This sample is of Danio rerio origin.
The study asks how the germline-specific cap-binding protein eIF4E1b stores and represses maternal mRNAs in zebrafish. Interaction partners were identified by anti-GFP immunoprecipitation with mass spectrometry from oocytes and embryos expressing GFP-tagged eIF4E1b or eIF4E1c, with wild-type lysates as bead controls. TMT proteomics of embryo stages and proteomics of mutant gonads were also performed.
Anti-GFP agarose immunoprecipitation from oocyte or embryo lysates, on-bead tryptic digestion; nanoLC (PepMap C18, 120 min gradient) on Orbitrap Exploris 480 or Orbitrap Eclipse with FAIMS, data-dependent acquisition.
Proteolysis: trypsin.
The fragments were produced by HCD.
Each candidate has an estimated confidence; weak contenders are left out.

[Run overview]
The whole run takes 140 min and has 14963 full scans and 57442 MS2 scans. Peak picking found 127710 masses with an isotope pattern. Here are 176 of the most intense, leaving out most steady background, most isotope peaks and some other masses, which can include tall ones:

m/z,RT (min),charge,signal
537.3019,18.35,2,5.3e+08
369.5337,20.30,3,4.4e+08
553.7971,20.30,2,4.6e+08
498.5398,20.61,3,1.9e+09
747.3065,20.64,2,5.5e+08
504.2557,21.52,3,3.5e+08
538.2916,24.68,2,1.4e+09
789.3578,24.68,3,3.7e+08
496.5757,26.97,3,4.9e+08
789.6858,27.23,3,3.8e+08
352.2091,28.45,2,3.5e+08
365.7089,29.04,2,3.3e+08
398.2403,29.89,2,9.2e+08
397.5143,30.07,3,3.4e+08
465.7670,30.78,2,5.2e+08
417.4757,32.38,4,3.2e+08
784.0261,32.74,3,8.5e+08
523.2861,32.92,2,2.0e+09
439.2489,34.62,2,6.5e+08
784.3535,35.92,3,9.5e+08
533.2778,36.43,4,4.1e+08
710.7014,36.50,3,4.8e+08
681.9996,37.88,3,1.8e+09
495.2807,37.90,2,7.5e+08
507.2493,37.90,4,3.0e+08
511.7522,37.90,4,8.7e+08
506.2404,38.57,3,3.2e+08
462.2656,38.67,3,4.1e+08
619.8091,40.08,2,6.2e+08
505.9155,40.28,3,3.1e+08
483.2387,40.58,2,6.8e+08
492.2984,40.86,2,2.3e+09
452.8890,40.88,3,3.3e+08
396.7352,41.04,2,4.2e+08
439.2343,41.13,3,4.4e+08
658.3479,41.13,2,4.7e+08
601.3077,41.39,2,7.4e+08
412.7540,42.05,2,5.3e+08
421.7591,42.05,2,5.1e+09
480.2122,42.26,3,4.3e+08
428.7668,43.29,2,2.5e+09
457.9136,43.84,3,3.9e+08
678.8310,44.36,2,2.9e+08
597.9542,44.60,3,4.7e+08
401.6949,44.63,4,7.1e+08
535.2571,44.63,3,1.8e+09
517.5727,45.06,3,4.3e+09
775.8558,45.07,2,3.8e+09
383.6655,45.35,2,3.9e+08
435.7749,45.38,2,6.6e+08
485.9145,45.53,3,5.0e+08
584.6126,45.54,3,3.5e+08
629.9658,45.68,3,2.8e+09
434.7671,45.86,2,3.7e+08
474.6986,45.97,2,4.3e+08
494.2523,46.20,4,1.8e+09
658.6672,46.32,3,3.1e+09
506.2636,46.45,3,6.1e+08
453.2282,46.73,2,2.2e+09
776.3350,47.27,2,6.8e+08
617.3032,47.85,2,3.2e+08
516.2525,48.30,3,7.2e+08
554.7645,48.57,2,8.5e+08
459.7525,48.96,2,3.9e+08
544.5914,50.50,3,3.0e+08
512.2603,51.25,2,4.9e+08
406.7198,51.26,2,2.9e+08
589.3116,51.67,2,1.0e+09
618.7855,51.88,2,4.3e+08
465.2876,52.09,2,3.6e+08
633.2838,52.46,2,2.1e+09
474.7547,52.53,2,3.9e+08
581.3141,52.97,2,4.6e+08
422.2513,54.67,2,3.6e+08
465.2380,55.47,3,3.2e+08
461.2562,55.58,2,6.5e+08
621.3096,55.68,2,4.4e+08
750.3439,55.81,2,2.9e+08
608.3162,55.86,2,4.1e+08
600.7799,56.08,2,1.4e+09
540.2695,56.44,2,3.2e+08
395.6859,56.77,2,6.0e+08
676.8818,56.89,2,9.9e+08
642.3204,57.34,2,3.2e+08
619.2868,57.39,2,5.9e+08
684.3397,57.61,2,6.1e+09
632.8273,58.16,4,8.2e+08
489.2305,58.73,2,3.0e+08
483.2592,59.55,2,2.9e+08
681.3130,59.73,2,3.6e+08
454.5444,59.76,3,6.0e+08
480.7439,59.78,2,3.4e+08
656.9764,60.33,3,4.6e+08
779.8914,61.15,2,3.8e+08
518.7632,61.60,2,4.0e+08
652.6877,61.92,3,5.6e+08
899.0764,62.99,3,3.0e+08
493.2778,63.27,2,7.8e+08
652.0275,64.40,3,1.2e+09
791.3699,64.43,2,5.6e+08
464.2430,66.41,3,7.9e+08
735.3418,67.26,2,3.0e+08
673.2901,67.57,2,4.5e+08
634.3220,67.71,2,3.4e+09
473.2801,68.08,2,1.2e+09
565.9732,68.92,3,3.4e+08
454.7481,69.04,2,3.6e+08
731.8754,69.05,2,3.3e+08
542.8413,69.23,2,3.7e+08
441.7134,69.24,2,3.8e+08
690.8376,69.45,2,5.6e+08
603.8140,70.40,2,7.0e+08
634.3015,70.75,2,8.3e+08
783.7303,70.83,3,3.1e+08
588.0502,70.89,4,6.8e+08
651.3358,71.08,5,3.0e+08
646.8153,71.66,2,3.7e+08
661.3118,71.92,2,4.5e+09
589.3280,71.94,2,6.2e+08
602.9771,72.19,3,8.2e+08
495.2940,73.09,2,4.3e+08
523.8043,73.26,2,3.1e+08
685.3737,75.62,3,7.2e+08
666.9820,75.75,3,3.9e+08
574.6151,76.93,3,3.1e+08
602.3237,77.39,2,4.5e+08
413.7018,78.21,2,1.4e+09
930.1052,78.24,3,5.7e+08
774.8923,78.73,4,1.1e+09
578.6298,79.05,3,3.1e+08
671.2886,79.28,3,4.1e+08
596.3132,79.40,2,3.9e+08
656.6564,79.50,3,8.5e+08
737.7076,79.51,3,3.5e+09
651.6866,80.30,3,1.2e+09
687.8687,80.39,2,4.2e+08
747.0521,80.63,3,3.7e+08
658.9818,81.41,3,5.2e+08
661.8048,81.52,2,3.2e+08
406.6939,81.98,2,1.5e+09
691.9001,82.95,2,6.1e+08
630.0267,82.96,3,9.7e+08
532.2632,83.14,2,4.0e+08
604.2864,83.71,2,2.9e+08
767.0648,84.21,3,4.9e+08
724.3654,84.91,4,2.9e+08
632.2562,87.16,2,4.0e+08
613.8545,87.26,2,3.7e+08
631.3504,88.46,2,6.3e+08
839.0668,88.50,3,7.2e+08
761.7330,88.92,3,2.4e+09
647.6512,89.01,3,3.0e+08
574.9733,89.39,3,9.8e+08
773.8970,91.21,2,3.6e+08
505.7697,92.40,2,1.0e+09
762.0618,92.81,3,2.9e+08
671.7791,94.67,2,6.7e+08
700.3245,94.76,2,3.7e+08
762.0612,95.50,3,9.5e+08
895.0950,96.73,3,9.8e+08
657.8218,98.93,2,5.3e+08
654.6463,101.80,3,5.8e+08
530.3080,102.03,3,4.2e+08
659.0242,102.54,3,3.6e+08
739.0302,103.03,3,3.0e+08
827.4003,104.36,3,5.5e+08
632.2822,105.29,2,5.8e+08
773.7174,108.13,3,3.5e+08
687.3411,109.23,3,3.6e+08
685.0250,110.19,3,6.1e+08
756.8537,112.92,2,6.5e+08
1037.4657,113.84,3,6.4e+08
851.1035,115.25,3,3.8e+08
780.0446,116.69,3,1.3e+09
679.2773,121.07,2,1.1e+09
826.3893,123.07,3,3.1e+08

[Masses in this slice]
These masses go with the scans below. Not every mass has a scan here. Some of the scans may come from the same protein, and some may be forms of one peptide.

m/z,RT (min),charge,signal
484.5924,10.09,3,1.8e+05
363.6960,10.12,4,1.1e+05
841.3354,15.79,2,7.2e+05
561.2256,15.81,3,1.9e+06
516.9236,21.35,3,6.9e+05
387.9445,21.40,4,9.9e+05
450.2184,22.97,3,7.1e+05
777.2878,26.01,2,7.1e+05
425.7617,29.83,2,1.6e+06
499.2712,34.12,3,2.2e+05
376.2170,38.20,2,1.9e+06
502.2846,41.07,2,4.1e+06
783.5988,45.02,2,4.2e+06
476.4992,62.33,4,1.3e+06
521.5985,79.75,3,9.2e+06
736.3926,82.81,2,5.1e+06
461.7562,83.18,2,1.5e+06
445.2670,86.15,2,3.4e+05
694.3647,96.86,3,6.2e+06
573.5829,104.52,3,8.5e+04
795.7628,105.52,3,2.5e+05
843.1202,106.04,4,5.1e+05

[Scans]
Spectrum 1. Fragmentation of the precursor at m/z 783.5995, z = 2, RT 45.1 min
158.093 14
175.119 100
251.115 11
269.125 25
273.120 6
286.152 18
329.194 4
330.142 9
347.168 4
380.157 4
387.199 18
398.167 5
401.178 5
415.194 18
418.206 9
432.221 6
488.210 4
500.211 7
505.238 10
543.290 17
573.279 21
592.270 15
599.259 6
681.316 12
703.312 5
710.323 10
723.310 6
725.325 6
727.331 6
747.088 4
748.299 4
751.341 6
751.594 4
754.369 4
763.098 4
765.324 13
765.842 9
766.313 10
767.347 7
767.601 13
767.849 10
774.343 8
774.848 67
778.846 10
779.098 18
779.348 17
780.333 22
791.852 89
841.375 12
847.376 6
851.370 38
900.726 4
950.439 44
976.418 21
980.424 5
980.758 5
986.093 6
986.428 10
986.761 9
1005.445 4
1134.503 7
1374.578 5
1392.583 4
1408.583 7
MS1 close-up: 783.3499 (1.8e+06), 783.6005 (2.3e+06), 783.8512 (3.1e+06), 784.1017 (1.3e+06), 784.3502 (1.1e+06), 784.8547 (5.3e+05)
Annotated peaks: nothing assigned
Ranking: unassigned

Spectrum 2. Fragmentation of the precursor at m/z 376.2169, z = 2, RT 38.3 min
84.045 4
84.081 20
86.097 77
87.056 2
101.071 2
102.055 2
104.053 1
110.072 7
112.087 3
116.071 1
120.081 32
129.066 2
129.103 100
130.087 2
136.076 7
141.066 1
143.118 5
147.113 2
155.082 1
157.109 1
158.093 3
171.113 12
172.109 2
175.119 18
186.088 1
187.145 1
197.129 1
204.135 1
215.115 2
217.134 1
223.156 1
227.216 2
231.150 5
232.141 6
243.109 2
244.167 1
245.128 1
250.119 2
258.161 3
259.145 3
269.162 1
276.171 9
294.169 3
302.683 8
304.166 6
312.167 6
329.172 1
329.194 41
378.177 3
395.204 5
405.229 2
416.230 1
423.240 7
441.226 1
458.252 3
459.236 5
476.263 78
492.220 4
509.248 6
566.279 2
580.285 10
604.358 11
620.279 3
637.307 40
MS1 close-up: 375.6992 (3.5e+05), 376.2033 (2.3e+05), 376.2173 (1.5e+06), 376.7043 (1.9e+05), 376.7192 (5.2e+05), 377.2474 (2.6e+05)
Annotated peaks: nothing assigned
Ranking: no peptide assigned

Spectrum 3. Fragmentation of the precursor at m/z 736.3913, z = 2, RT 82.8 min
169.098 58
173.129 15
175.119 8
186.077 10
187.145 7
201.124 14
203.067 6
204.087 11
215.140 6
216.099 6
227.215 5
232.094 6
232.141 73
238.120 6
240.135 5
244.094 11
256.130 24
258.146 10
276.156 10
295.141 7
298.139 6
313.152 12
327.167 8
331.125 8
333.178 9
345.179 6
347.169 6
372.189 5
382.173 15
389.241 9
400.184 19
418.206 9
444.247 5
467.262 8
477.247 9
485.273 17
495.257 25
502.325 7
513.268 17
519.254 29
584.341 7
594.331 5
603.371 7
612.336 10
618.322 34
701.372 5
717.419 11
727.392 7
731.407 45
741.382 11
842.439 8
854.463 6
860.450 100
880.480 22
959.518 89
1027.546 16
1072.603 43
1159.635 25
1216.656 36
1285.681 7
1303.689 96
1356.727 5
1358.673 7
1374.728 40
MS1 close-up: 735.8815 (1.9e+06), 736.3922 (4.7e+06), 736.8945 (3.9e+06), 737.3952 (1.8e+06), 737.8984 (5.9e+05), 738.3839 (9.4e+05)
Annotated peaks: nothing assigned
Ranking: unassigned

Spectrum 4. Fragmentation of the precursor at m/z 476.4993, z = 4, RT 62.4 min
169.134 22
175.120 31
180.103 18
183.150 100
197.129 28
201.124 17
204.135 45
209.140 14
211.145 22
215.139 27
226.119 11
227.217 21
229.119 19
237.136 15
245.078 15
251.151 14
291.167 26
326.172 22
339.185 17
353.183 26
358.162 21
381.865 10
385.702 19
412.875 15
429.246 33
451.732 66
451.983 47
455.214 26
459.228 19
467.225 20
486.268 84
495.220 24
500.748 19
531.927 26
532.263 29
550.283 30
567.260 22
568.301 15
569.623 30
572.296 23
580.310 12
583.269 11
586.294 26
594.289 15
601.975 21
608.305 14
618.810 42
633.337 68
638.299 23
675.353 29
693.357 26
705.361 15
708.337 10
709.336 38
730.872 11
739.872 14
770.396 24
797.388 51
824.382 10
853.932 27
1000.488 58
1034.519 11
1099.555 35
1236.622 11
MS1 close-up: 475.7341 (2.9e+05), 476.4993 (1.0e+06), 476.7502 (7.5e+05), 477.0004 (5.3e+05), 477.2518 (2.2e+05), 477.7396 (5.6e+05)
Annotated peaks: 204.135 [y2 +GK], 429.246 [y4 +PQ], 486.268 [y5 +G], 633.337 [y6 +F], 770.396 [y7 +H], 385.702 [y7 2+], 1000.488 [y9 +TE], 500.748 [y9 2+], 1099.555 [y10 +V], 550.283 [y10 2+], 1236.622 [y11 +H], 618.810 [y11 2+], 412.875 [y11 3+], 675.353 [y12 2+ +L], 739.872 [y13 2+ +E], 797.388 [y14 2+ +D], 531.927 [y14 3+], 853.932 [y15 2+ +L], 569.623 [y15 3+], 601.975 [y16 3+ +P], 451.732 [y16 4+], 197.129 [b2 +VP], 586.294 [b16 3+], 730.872 [y13-H2O 2+], 169.134 [a2], 183.150 [internal-PL-CO], 201.124 [internal-VT], 209.140 [internal-HV-CO], 211.145 [internal-PL], 226.119 [internal-PQ], 229.119 [internal-LD], 237.136 [internal-HV], 245.078 [internal-DE], 251.151 [internal-LH], 326.172 [internal-PLD], 358.162 [internal-LDE], 455.214 [internal-PLDE], 467.225 [internal-HVTE], 495.220 [internal-DELH], 568.301 [internal-PLDEL], 705.361 [internal-PLDELH], 451.983 [y16 4+ iso1], 532.263 [y14 3+ iso1]
Ranking:
1. VPLDELHVTEHFGPQGK: almost certain
Protein: Activating signal cointegrator 1 complex subunit 2 (ascc2, Q7SYC1)

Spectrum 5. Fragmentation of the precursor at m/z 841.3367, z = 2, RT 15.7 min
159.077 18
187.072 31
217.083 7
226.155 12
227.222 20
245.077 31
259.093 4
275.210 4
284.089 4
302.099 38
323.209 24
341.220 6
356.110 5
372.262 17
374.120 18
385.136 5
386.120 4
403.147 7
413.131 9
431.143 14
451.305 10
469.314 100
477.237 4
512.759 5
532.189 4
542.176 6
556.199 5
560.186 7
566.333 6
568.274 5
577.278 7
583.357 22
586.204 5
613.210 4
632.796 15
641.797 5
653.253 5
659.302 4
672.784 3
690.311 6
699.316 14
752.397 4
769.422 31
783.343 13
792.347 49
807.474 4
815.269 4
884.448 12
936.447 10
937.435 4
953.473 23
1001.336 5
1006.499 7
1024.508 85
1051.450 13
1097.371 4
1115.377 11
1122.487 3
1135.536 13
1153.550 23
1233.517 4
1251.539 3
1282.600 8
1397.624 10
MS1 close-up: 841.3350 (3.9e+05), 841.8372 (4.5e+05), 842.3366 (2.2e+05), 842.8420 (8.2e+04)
Annotated peaks: 275.210 [y2 +KK], 372.262 [y3 +P], 469.314 [y4 +P], 583.357 [y5 +N], 769.422 [y7 +GE], 884.448 [y8 +D], 1051.450 [y9 +S[+79.9663]], 1122.487 [y10 +A], 1251.539 [y11 +E], 187.072 [b2 +GE], 302.099 [b3 +D], 431.143 [b4 +E], 560.186 [b5 +E], 451.305 [y4-H2O], 566.333 [y5-NH3], 752.397 [y7-NH3], 953.473 [y9-H3PO4], 477.237 [y9-H3PO4 2+], 1024.508 [y10-H3PO4], 512.759 [y10-H3PO4 2+], 1153.550 [y11-H3PO4], 1233.517 [y11-H2O], 577.278 [y11-H3PO4 2+], 1282.600 [y12-H3PO4], 641.797 [y12-H3PO4 2+], 1397.624 [y13-H3PO4], 699.316 [y13-H3PO4 2+], 284.089 [b3-H2O], 413.131 [b4-H2O], 542.176 [b5-H2O], 613.210 [b6-H2O], 815.269 [b8-H3PO4], 1001.336 [b10-H3PO4], 1115.377 [b11-H3PO4], 159.077 [a2], 403.147 [a4], 532.189 [a5], 792.347 [precursor-H3PO4 2+], 217.083 [internal-ED-CO], 226.155 [internal-PK], 245.077 [internal-ED], 259.093 [internal-EE], 323.209 [internal-PPK], 356.110 [internal-EDE-H2O], 374.120 [internal-EDE]
Ranking:
1. GEDEEAS[+79.9663]DGENPPKK: almost certain
Protein: Nucleoplasmin (npm2b, B2CQD3)

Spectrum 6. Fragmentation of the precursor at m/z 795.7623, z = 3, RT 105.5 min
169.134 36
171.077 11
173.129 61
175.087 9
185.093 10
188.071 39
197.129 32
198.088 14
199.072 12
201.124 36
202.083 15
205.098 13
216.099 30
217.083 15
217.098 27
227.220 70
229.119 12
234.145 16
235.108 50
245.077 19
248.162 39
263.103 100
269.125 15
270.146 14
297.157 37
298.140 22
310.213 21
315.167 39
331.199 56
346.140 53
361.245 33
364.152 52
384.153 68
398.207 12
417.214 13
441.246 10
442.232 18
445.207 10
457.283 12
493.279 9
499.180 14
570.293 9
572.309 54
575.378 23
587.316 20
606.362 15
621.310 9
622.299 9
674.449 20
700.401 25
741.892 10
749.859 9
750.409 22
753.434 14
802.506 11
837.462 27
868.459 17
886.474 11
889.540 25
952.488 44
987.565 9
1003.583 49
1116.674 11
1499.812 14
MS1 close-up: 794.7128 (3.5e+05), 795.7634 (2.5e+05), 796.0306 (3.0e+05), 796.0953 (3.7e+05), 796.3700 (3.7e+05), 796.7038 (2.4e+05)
Annotated peaks: 248.162 [y2 +TK], 361.245 [y3 +I], 575.378 [y5 +TI], 674.449 [y6 +V], 802.506 [y7 +Q], 889.540 [y8 +S], 1003.583 [y9 +N], 1116.674 [y10 +I], 1499.812 [y14], 750.409 [y14 2+], 216.099 [b2 +QS], 315.167 [b3 +V], 886.474 [b8], 741.892 [y14-NH3 2+], 198.088 [b2-H2O], 199.072 [b2-NH3], 297.157 [b3-H2O], 298.140 [b3-NH3], 493.279 [b5-H2O], 606.362 [b6-H2O], 753.434 [b7-H2O], 868.459 [b8-H2O], 269.125 [internal-PGN], 310.213 [internal-PVL], 384.153 [internal-DPGN], 457.283 [internal-PVLF], 572.309 [internal-PVLFD]
Ranking:
1. QSVPVLFDPGNDINSQVTIITK: almost certain
Protein: Beta-1,4 N-acetylgalactosaminyltransferase 2 isoform X1 (b4galnt2.2, A0AC58J1W0)

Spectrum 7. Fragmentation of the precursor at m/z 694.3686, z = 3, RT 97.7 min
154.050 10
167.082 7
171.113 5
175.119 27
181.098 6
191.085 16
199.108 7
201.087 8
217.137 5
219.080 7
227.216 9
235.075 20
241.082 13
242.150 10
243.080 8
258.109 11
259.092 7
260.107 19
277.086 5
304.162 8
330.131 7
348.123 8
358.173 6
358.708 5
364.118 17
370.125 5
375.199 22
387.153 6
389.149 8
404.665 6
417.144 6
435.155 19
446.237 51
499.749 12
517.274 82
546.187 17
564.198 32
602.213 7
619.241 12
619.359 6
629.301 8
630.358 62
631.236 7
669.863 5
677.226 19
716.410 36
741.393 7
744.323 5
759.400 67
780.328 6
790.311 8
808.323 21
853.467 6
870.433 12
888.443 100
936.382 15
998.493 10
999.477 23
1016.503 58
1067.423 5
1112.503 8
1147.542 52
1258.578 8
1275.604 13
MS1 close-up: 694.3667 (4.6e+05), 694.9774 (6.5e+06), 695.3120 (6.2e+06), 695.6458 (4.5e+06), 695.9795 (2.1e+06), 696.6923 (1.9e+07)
Annotated peaks: 175.119 [y1 +R], 619.359 [y5], 716.410 [y6 +P], 358.708 [y6 2+], 853.467 [y7 +H], 669.863 [y12 2+], 219.080 [b2 +SM], 191.085 [a2]
Ranking:
1. SMPTVNLSGLDLHPPVTFR: highly likely
Protein: Nucleoplasmin (npm2b, B2CQD3)
Probable second peptide in the scan: SM[+15.9949]EAEMIQMQEELAAAER/3 at m/z 694.98, with 235.075 [b2], 304.162 [y2], 364.118 [b3], 375.199 [y3], 435.155 [b4], 446.237 [y4], 517.274 [y5], 564.198 [b5], 630.358 [y6], 759.400 [y7], 808.323 [b7], 888.443 [y8], 936.382 [b8], 1016.503 [y9], 1067.423 [b9], 1147.542 [y10], 1275.604 [y11]

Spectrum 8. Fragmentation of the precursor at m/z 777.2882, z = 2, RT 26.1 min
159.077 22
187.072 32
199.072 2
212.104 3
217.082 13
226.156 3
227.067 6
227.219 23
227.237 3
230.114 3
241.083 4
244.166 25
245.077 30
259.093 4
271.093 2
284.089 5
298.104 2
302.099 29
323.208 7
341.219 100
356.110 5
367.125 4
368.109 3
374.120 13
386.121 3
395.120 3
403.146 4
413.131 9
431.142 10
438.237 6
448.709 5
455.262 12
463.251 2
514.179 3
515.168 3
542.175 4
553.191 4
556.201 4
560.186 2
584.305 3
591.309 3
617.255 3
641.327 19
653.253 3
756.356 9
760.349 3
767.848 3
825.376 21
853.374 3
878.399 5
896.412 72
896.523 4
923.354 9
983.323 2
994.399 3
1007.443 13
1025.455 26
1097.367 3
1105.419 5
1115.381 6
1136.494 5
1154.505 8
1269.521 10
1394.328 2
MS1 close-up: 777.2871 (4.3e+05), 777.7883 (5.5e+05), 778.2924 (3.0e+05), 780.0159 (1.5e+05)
Against scan 5, this peptide measures about 128.10 Da lighter. Shared peaks include that scan's b2, b3, b4 and b5. Moved by the same mass: that scan's y3 to 244.166 (y2 here), y4 to 341.219 (y3 here), y5 to 455.262 (y4 here), y7 to 641.327 (y6 here), y8 to 756.356 (y7 here).
Annotated peaks: 244.166 [y2 +PK], 341.219 [y3 +P], 455.262 [y4 +N], 584.305 [y5 +E], 641.327 [y6 +G], 756.356 [y7 +D], 923.354 [y8 +S[+79.9663]], 994.399 [y9 +A], 187.072 [b2 +GE], 302.099 [b3 +D], 431.142 [b4 +E], 560.186 [b5 +E], 226.156 [y2-H2O], 323.208 [y3-H2O], 438.237 [y4-NH3], 825.376 [y8-H3PO4], 896.412 [y9-H3PO4], 448.709 [y9-H3PO4 2+], 1025.455 [y10-H3PO4], 1105.419 [y10-H2O], 1154.505 [y11-H3PO4], 1269.521 [y12-H3PO4], 284.089 [b3-H2O], 413.131 [b4-H2O], 542.175 [b5-H2O], 1115.381 [b11-H3PO4], 159.077 [a2], 403.146 [a4], 212.104 [internal-NP], 217.082 [internal-ED-CO], 227.067 [internal-ED-H2O], 241.083 [internal-EE-H2O], 245.077 [internal-ED], 259.093 [internal-EE], 356.110 [internal-EDE-H2O], 374.120 [internal-EDE]
Ranking:
1. GEDEEAS[+79.9663]DGENPPK: almost certain
Protein: Nucleoplasmin (npm2b, B2CQD3)

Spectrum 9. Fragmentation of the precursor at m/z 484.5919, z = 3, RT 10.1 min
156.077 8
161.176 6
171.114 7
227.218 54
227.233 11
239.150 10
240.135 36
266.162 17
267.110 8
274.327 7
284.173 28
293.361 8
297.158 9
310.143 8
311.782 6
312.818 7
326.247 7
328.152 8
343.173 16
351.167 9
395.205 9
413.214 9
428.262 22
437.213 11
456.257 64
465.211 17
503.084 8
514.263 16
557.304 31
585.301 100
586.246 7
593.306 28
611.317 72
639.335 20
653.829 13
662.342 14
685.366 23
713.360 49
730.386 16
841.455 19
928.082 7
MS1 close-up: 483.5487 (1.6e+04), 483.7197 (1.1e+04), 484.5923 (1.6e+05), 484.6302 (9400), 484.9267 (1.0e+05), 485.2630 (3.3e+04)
Annotated peaks: 284.173 [y2 +HK], 413.214 [y3 +E], 514.263 [y4 +T], 611.317 [y5 +P], 343.173 [b3 +RDA], 456.257 [b4 +L], 585.301 [b5 +E], 713.360 [b6 +Q], 841.455 [b7 +K], 266.162 [y2-H2O], 395.205 [y3-H2O], 593.306 [y5-H2O], 297.158 [y5-H2O 2+], 639.335 [y11-H2O 2+], 428.262 [a4], 557.304 [a5], 685.366 [a6], 267.110 [internal-EH], 310.143 [internal-PTE-H2O], 328.152 [internal-PTE], 465.211 [internal-PTEH]
Ranking:
1. RDALEQKPTEHK: almost certain
Protein: ATPase family AAA domain-containing protein 2 (atad2b, A0AB13A7R6)

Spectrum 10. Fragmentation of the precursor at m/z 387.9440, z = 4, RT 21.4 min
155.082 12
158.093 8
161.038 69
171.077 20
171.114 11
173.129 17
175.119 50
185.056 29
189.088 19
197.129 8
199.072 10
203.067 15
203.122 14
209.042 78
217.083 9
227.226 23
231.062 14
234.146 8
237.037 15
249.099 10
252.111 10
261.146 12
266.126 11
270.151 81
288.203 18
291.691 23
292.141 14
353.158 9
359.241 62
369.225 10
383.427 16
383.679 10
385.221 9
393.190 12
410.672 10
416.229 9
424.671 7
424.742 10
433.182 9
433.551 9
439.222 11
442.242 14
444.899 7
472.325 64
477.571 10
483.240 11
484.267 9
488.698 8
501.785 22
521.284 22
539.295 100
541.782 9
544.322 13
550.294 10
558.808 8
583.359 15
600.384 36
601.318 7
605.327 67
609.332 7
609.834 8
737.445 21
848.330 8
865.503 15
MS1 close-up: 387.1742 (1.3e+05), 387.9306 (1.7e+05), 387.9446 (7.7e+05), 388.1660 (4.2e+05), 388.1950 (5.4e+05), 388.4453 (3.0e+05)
Annotated peaks: 175.119 [y1 +R], 288.203 [y2 +L], 359.241 [y3 +A], 472.325 [y4 +L], 600.384 [y5 +Q], 737.445 [y6 +H], 369.225 [y6 2+], 865.503 [y7 +Q], 501.785 [y8 2+ +H], 558.808 [y9 2+ +N], 609.332 [y10 2+ +T], 444.899 [y11 3+ +D], 483.240 [y12 3+ +D], 217.083 [b2 +TD], 158.093 [y1-NH3], 583.359 [y5-NH3], 424.742 [y7-NH3 2+], 550.294 [y9-NH3 2+], 199.072 [b2-H2O], 189.088 [a2], 353.158 [internal-TNH], 609.834 [y10 2+ iso1]
Ranking:
1. TDDTNHQHQLALR: almost certain
Protein: Nucleoplasmin (npm2b, B2CQD3)

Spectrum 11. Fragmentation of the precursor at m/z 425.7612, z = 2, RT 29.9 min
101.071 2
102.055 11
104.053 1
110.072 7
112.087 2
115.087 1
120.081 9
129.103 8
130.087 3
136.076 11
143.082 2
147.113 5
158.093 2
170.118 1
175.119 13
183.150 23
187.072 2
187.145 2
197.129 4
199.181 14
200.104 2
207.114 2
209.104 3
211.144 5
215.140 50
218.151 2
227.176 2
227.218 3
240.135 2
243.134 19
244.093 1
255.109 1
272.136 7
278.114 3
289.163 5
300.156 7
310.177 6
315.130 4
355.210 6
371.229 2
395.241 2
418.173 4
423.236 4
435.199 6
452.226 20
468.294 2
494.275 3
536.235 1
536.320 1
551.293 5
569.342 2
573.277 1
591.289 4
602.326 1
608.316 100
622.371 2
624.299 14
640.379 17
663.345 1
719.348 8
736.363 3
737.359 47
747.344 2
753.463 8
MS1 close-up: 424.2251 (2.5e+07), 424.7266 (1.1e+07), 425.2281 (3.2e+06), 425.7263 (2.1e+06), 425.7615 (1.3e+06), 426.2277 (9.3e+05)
Annotated peaks: 147.113 [y1 +K], 218.151 [y2 +A], 355.210 [y3 +H], 468.294 [y4 +L], 569.342 [y5 +T], 640.379 [y6 +A], 753.463 [y7 +I], 211.144 [b2 +PI], 129.103 [y1-H2O], 130.087 [y1-NH3], 622.371 [y6-H2O], 183.150 [a2], 110.072 [H immonium]
Ranking:
1. PIATLHAK: almost certain
Protein: Nucleoplasmin (npm2b, B2CQD3)

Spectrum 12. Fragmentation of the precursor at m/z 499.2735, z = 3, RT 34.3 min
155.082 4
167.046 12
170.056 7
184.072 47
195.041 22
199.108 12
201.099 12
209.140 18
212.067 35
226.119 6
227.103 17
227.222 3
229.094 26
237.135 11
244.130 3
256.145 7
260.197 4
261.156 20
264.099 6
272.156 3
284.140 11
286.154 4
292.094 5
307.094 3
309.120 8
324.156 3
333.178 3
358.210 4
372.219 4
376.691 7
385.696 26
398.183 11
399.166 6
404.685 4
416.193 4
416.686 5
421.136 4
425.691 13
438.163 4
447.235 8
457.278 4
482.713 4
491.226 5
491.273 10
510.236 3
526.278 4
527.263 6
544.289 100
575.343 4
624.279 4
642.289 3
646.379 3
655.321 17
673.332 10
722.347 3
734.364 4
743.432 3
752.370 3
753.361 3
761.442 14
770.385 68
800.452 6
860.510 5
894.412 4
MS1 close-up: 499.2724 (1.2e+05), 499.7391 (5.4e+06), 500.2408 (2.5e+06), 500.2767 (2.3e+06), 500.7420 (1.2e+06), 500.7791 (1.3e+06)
Annotated peaks: 358.210 [y4], 457.278 [y5 +V], 286.154 [b5 2+]
Ranking:
1. GYRPPPASNVVGGPK: about even
Protein: Activating signal cointegrator 1 complex subunit 2 (ascc2, Q7SYC1), if the peptide is right
Probable second peptide in the scan: NNPEPWNK/2 at m/z 499.74, with 229.094 [b2], 261.156 [y2], 447.235 [y3], 544.289 [y4], 673.332 [y5], 770.385 [y6]

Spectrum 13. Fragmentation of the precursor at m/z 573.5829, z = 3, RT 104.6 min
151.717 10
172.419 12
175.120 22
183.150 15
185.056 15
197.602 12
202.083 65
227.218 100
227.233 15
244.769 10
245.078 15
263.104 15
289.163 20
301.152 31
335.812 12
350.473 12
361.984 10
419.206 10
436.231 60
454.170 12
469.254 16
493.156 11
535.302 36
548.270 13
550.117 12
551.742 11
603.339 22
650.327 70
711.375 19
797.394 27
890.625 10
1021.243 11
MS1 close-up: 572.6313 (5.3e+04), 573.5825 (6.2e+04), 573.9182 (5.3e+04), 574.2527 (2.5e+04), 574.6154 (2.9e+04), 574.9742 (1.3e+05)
Annotated peaks: 175.120 [y1 +R], 289.163 [y2 +N], 436.231 [y3 +F], 535.302 [y4 +V], 650.327 [y5 +D], 797.394 [y6 +F], 202.083 [b2 +SN], 301.152 [b3 +V], 419.206 [y3-NH3], 185.056 [b2-NH3], 245.078 [internal-DE], 263.104 [internal-FD], 493.156 [internal-FDDD]
Ranking:
1. SNVFDDDEFDVFNR: almost certain
Protein: Activating signal cointegrator 1 complex subunit 2 (ascc2, Q7SYC1)

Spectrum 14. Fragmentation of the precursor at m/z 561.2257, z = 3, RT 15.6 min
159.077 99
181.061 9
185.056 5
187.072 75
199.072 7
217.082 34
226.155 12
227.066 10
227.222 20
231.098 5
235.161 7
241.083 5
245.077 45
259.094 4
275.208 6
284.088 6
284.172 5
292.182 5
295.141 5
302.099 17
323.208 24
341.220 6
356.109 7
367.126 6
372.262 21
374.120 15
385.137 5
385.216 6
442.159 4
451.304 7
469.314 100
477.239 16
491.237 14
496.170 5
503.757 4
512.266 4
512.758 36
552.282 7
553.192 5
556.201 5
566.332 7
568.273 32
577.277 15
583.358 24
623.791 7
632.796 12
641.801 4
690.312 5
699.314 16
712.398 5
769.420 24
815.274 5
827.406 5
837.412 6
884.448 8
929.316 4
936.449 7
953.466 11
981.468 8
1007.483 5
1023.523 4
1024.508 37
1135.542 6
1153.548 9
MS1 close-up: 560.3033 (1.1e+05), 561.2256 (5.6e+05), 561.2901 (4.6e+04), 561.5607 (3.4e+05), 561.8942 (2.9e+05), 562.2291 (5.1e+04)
Same neutral mass as scan 5, at another charge and at about the same time. The peaks in common include that scan's b2, b3, y2, y3, y4, y5, y7 and y8.
Annotated peaks: 275.208 [y2 +KK], 372.262 [y3 +P], 469.314 [y4 +P], 235.161 [y4 2+], 583.358 [y5 +N], 292.182 [y5 2+], 712.398 [y6 +E], 769.420 [y7 +G], 385.216 [y7 2+], 884.448 [y8 +D], 187.072 [b2 +GE], 302.099 [b3 +D], 451.304 [y4-H2O], 566.332 [y5-NH3], 953.466 [y9-H3PO4], 477.239 [y9-H3PO4 2+], 1024.508 [y10-H3PO4], 512.758 [y10-H3PO4 2+], 1153.548 [y11-H3PO4], 577.277 [y11-H3PO4 2+], 641.801 [y12-H3PO4 2+], 699.314 [y13-H3PO4 2+], 284.088 [b3-H2O], 815.274 [b8-H3PO4], 159.077 [a2], 217.082 [internal-ED-CO], 226.155 [internal-PK], 227.066 [internal-ED-H2O], 231.098 [internal-EE-CO], 241.083 [internal-EE-H2O], 245.077 [internal-ED], 259.094 [internal-EE], 323.208 [internal-PPK], 356.109 [internal-EDE-H2O], 374.120 [internal-EDE]
Ranking:
1. GEDEEAS[+79.9663]DGENPPKK: almost certain
Protein: Nucleoplasmin (npm2b, B2CQD3)

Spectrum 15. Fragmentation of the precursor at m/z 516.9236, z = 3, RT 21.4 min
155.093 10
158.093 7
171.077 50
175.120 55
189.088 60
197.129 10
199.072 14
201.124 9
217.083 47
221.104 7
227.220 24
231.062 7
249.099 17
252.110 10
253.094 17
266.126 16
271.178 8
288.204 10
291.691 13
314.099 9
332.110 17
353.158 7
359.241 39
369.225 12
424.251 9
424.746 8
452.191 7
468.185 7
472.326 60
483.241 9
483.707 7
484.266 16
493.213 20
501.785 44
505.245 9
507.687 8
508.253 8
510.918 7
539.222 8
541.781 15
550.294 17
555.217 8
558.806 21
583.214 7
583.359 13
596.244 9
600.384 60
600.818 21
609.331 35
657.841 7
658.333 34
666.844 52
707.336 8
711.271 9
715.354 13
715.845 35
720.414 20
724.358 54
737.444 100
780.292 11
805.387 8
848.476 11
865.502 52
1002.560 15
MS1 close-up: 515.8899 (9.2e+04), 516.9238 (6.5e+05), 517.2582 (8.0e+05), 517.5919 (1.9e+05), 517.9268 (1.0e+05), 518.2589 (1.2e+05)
Same neutral mass as scan 10, in a different charge state and at about the same time. The peaks in common include scan 10's y5, y6, y6 2+, y7, y8 2+, y9 2+, y10 2+ and y12 3+.
Annotated peaks: 175.120 [y1 +R], 288.204 [y2 +L], 359.241 [y3 +A], 472.326 [y4 +L], 600.384 [y5 +Q], 737.444 [y6 +H], 369.225 [y6 2+], 865.502 [y7 +Q], 1002.560 [y8 +H], 501.785 [y8 2+], 558.806 [y9 2+ +N], 609.331 [y10 2+ +T], 666.844 [y11 2+ +D], 724.358 [y12 2+ +D], 483.241 [y12 3+], 217.083 [b2 +TD], 332.110 [b3 +D], 539.222 [b9 2+], 158.093 [y1-NH3], 271.178 [y2-NH3], 583.359 [y5-NH3], 720.414 [y6-NH3], 848.476 [y7-NH3], 424.746 [y7-NH3 2+], 550.294 [y9-NH3 2+], 600.818 [y10-NH3 2+], 657.841 [y11-H2O 2+], 658.333 [y11-NH3 2+], 715.354 [y12-H2O 2+], 715.845 [y12-NH3 2+], 199.072 [b2-H2O], 314.099 [b3-H2O], 189.088 [a2], 510.918 [precursor-H2O 3+], 231.062 [internal-DD], 252.110 [internal-NH], 266.126 [internal-HQ], 353.158 [internal-TNH], 468.185 [internal-DTNH]
Ranking:
1. TDDTNHQHQLALR: almost certain
Protein: Nucleoplasmin (npm2b, B2CQD3)

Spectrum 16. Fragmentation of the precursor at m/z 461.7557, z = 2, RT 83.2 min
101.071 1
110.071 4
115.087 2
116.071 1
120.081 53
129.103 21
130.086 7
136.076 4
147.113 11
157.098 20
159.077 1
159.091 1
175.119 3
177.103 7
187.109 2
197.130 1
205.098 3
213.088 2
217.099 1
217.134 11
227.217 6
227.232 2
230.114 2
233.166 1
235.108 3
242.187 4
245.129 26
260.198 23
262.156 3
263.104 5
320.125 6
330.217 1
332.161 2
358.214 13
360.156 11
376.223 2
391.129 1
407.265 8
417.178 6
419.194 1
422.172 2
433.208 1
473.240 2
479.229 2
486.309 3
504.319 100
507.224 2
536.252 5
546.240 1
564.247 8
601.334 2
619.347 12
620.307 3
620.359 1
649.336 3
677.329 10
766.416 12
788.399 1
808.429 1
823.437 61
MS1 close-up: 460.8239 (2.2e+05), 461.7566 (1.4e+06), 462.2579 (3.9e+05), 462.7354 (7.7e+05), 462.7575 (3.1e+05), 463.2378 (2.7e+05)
Annotated peaks: 147.113 [y1 +K], 260.198 [y2 +L], 407.265 [y3 +F], 504.319 [y4 +P], 619.347 [y5 +D], 766.416 [y6 +F], 823.437 [y7 +G], 157.098 [b2 +VG], 419.194 [b4 +FD], 130.086 [y1-NH3], 242.187 [y2-H2O], 486.309 [y4-H2O], 601.334 [y5-H2O], 129.103 [a2], 177.103 [internal-GF-CO], 205.098 [internal-GF], 213.088 [internal-DP], 217.134 [internal-PF-CO], 235.108 [internal-FD-CO], 245.129 [internal-PF], 263.104 [internal-FD], 320.125 [internal-GFD], 358.214 [internal-PFL], 360.156 [internal-FDP], 417.178 [internal-GFDP], 473.240 [internal-DPFL], 507.224 [internal-FDPF], 120.081 [F immonium]
Ranking:
1. VGFDPFLK: almost certain
Protein: Beta-1,4 N-acetylgalactosaminyltransferase 2 isoform X1 (b4galnt2.2, A0AC58J1W0)

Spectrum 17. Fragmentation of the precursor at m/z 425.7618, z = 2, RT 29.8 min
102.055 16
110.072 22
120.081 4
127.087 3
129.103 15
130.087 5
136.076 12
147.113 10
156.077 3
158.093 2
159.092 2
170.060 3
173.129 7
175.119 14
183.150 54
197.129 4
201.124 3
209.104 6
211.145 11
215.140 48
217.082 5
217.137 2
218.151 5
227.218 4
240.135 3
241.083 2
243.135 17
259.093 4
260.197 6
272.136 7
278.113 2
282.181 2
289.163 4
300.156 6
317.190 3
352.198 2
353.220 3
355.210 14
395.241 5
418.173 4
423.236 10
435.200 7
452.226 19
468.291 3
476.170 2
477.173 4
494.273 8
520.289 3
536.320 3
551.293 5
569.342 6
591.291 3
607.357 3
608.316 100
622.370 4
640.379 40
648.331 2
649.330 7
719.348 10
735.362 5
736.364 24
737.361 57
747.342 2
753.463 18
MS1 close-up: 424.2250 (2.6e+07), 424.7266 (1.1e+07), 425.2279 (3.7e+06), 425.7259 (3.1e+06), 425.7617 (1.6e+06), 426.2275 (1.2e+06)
Same precursor as scan 11 and at about the same time. The peaks in common include that scan's b2, y1, y2, y3, y4, y5, y6 and y7.
Annotated peaks: 147.113 [y1 +K], 218.151 [y2 +A], 355.210 [y3 +H], 468.291 [y4 +L], 569.342 [y5 +T], 640.379 [y6 +A], 753.463 [y7 +I], 211.145 [b2 +PI], 282.181 [b3 +A], 317.190 [b6 2+ +TLH], 129.103 [y1-H2O], 130.087 [y1-NH3], 201.124 [y2-NH3], 622.370 [y6-H2O], 183.150 [a2], 352.198 [internal-TLH], 423.236 [internal-ATLH], 110.072 [H immonium]
Ranking:
1. PIATLHAK: almost certain
Protein: Nucleoplasmin (npm2b, B2CQD3)

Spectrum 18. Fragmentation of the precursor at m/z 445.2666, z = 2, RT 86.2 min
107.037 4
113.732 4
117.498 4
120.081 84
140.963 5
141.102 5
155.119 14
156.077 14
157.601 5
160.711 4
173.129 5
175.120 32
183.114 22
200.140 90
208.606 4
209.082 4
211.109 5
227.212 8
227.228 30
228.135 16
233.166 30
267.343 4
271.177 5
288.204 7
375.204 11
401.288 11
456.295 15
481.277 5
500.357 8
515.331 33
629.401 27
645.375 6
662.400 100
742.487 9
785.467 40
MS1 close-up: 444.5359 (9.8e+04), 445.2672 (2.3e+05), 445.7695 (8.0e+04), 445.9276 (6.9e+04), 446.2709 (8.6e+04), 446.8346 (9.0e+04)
Annotated peaks: 175.120 [y1 +R], 288.204 [y2 +I], 401.288 [y3 +L], 515.331 [y4 +N], 662.400 [y5 +F], 228.135 [b2 +NL], 375.204 [b3 +F], 271.177 [y2-NH3], 645.375 [y5-NH3], 211.109 [b2-NH3], 200.140 [a2], 120.081 [F immonium]
Ranking:
1. NLFNLIR: highly likely
Protein: Nuclear pore complex protein (nup107, Q5RGI2)

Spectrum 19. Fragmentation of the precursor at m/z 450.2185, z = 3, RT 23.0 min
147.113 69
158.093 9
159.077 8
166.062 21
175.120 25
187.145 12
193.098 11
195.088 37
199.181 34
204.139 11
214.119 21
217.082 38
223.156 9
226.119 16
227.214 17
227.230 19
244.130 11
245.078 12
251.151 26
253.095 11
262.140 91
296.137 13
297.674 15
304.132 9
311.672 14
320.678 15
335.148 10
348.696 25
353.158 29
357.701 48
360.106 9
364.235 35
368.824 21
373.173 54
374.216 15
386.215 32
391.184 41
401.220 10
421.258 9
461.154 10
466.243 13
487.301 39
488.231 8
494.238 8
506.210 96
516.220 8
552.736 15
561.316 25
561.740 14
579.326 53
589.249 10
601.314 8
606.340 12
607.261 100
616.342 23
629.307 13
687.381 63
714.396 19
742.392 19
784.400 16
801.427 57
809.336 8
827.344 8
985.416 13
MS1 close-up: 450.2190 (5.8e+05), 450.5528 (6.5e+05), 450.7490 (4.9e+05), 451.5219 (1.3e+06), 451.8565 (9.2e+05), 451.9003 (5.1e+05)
Annotated peaks: 147.113 [y1 +K], 262.140 [y2 +D], 391.184 [y3 +E], 506.210 [y4 +D], 607.261 [y5 +T], 304.132 [y5 2+], 827.344 [y7 +GY], 985.416 [y9 +GT], 561.740 [y10 2+ +H], 364.235 [b3 +IIH], 421.258 [b4 +G], 579.326 [b6 +TG], 742.392 [b7 +Y], 244.130 [y2-H2O], 373.173 [y3-H2O], 589.249 [y5-H2O], 809.336 [y7-H2O], 552.736 [y10-H2O 2+], 561.316 [b6-H2O], 199.181 [a2], 714.396 [a7], 159.077 [internal-GT], 195.088 [internal-HG], 217.082 [internal-TD], 223.156 [internal-IH-CO], 245.078 [internal-DE], 251.151 [internal-IH], 296.137 [internal-HGT], 353.158 [internal-HGTG], 360.106 [internal-DED], 461.154 [internal-TDED]
Ranking:
1. IIHGTGYTDEDK: almost certain
Protein: Guanine nucleotide-binding protein subunit alpha (gna11a, A0A0R4IEQ0)
Probable second peptide in the scan: VNAELQAR/2 at m/z 450.75, with 175.120 [y1], 214.119 [b2], 374.216 [y3], 487.301 [y4], 616.342 [y5], 687.381 [y6], 801.427 [y7]

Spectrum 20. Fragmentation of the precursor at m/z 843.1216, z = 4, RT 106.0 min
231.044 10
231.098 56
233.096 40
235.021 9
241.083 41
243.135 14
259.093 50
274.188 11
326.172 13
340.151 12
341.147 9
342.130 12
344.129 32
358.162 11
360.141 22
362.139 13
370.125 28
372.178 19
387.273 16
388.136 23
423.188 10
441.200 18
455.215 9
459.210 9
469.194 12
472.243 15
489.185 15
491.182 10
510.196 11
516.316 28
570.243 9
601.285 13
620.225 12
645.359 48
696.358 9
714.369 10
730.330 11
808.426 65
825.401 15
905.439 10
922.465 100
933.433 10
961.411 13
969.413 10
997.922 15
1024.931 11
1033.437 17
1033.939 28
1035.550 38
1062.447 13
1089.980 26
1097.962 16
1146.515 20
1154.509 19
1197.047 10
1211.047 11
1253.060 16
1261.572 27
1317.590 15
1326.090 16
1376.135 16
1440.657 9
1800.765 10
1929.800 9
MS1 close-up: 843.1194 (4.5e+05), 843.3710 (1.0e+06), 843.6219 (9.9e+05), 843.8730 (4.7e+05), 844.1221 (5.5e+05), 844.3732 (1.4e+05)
Annotated peaks: nothing assigned
Ranking: not identified

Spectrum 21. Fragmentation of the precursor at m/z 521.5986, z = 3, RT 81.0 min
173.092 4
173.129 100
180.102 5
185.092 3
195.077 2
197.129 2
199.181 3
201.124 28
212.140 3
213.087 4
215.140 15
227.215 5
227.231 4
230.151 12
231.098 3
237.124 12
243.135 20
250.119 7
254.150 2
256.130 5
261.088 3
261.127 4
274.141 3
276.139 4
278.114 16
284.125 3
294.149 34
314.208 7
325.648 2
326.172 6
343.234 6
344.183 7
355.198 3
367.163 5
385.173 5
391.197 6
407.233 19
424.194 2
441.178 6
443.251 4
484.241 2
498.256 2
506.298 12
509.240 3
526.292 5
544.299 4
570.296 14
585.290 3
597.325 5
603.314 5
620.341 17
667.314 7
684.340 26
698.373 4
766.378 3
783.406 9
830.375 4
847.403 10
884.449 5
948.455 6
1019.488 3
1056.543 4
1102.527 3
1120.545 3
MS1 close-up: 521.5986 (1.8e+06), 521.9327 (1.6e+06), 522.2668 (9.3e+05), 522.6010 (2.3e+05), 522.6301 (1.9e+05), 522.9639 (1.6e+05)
Annotated peaks: nothing assigned
Ranking: no peptide assigned

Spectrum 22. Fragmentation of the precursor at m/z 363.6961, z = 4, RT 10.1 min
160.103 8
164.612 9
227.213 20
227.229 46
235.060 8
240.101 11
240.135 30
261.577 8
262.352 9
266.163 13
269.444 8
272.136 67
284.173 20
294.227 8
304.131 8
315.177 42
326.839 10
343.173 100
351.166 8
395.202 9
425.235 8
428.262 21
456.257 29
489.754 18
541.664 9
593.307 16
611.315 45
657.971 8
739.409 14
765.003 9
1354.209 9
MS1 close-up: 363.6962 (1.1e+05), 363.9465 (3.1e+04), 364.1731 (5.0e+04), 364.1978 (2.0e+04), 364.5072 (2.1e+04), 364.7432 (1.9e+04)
Same neutral mass as scan 9, in a different charge state and at about the same time. Recurring here: scan 9's b3, b4, y2 and y5.
Annotated peaks: 284.173 [y2 +HK], 611.315 [y5 +PTE], 739.409 [y6 +K], 272.136 [b2 +RD], 343.173 [b3 +A], 456.257 [b4 +L], 266.163 [y2-H2O], 395.202 [y3-H2O], 593.307 [y5-H2O], 425.235 [y7-H2O 2+], 489.754 [y8-H2O 2+], 315.177 [a3], 428.262 [a4]
Ranking:
1. RDALEQKPTEHK: almost certain
Protein: ATPase family AAA domain-containing protein 2 (atad2b, A0AB13A7R6)

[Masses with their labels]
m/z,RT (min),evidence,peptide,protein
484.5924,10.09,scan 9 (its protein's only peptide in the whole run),RDALEQKPTEHK,atad2b (rests on one peptide)
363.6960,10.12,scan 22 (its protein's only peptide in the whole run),RDALEQKPTEHK,atad2b (rests on one peptide)
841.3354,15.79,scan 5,GEDEEAS[+79.9663]DGENPPKK,npm2b
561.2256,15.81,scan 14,GEDEEAS[+79.9663]DGENPPKK,npm2b
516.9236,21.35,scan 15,TDDTNHQHQLALR,npm2b
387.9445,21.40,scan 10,TDDTNHQHQLALR,npm2b
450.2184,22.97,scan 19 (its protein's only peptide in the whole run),IIHGTGYTDEDK,gna11a (rests on one peptide)
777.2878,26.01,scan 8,GEDEEAS[+79.9663]DGENPPK,npm2b
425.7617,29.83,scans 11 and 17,PIATLHAK,npm2b
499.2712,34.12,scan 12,GYRPPPASNVVGGPK (uncertain),"ascc2, if the peptide is right"
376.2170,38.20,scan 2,unknown,-
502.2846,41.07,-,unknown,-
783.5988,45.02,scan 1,unknown,-
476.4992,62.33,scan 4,VPLDELHVTEHFGPQGK,ascc2
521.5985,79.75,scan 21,unknown,-
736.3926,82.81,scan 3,unknown,-
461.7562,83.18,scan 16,VGFDPFLK,b4galnt2.2
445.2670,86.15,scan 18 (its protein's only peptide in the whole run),NLFNLIR,nup107 (rests on one peptide)
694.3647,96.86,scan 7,SMPTVNLSGLDLHPPVTFR,npm2b
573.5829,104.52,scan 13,SNVFDDDEFDVFNR,ascc2
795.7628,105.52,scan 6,QSVPVLFDPGNDINSQVTIITK,b4galnt2.2
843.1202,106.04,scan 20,unknown,-

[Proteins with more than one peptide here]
- Scans 4 and 13: 2 peptides of Activating signal cointegrator 1 complex subunit 2 (ascc2, Q7SYC1). These scans cover residues 6-22 and 547-560 of its 768 residues. Scan 12 may belong here too.
- Scans 5, 7, 8, 10, 11, 14, 15 and 17: 5 peptides of Nucleoplasmin (npm2b, B2CQD3). These scans cover residues 27-39, 69-95 and 158-172 of its 182 residues.
- Scans 6 and 16: 2 peptides of Beta-1,4 N-acetylgalactosaminyltransferase 2 isoform X1 (b4galnt2.2, A0AC58J1W0). These scans cover residues 265-286 and 448-455 of its 520 residues.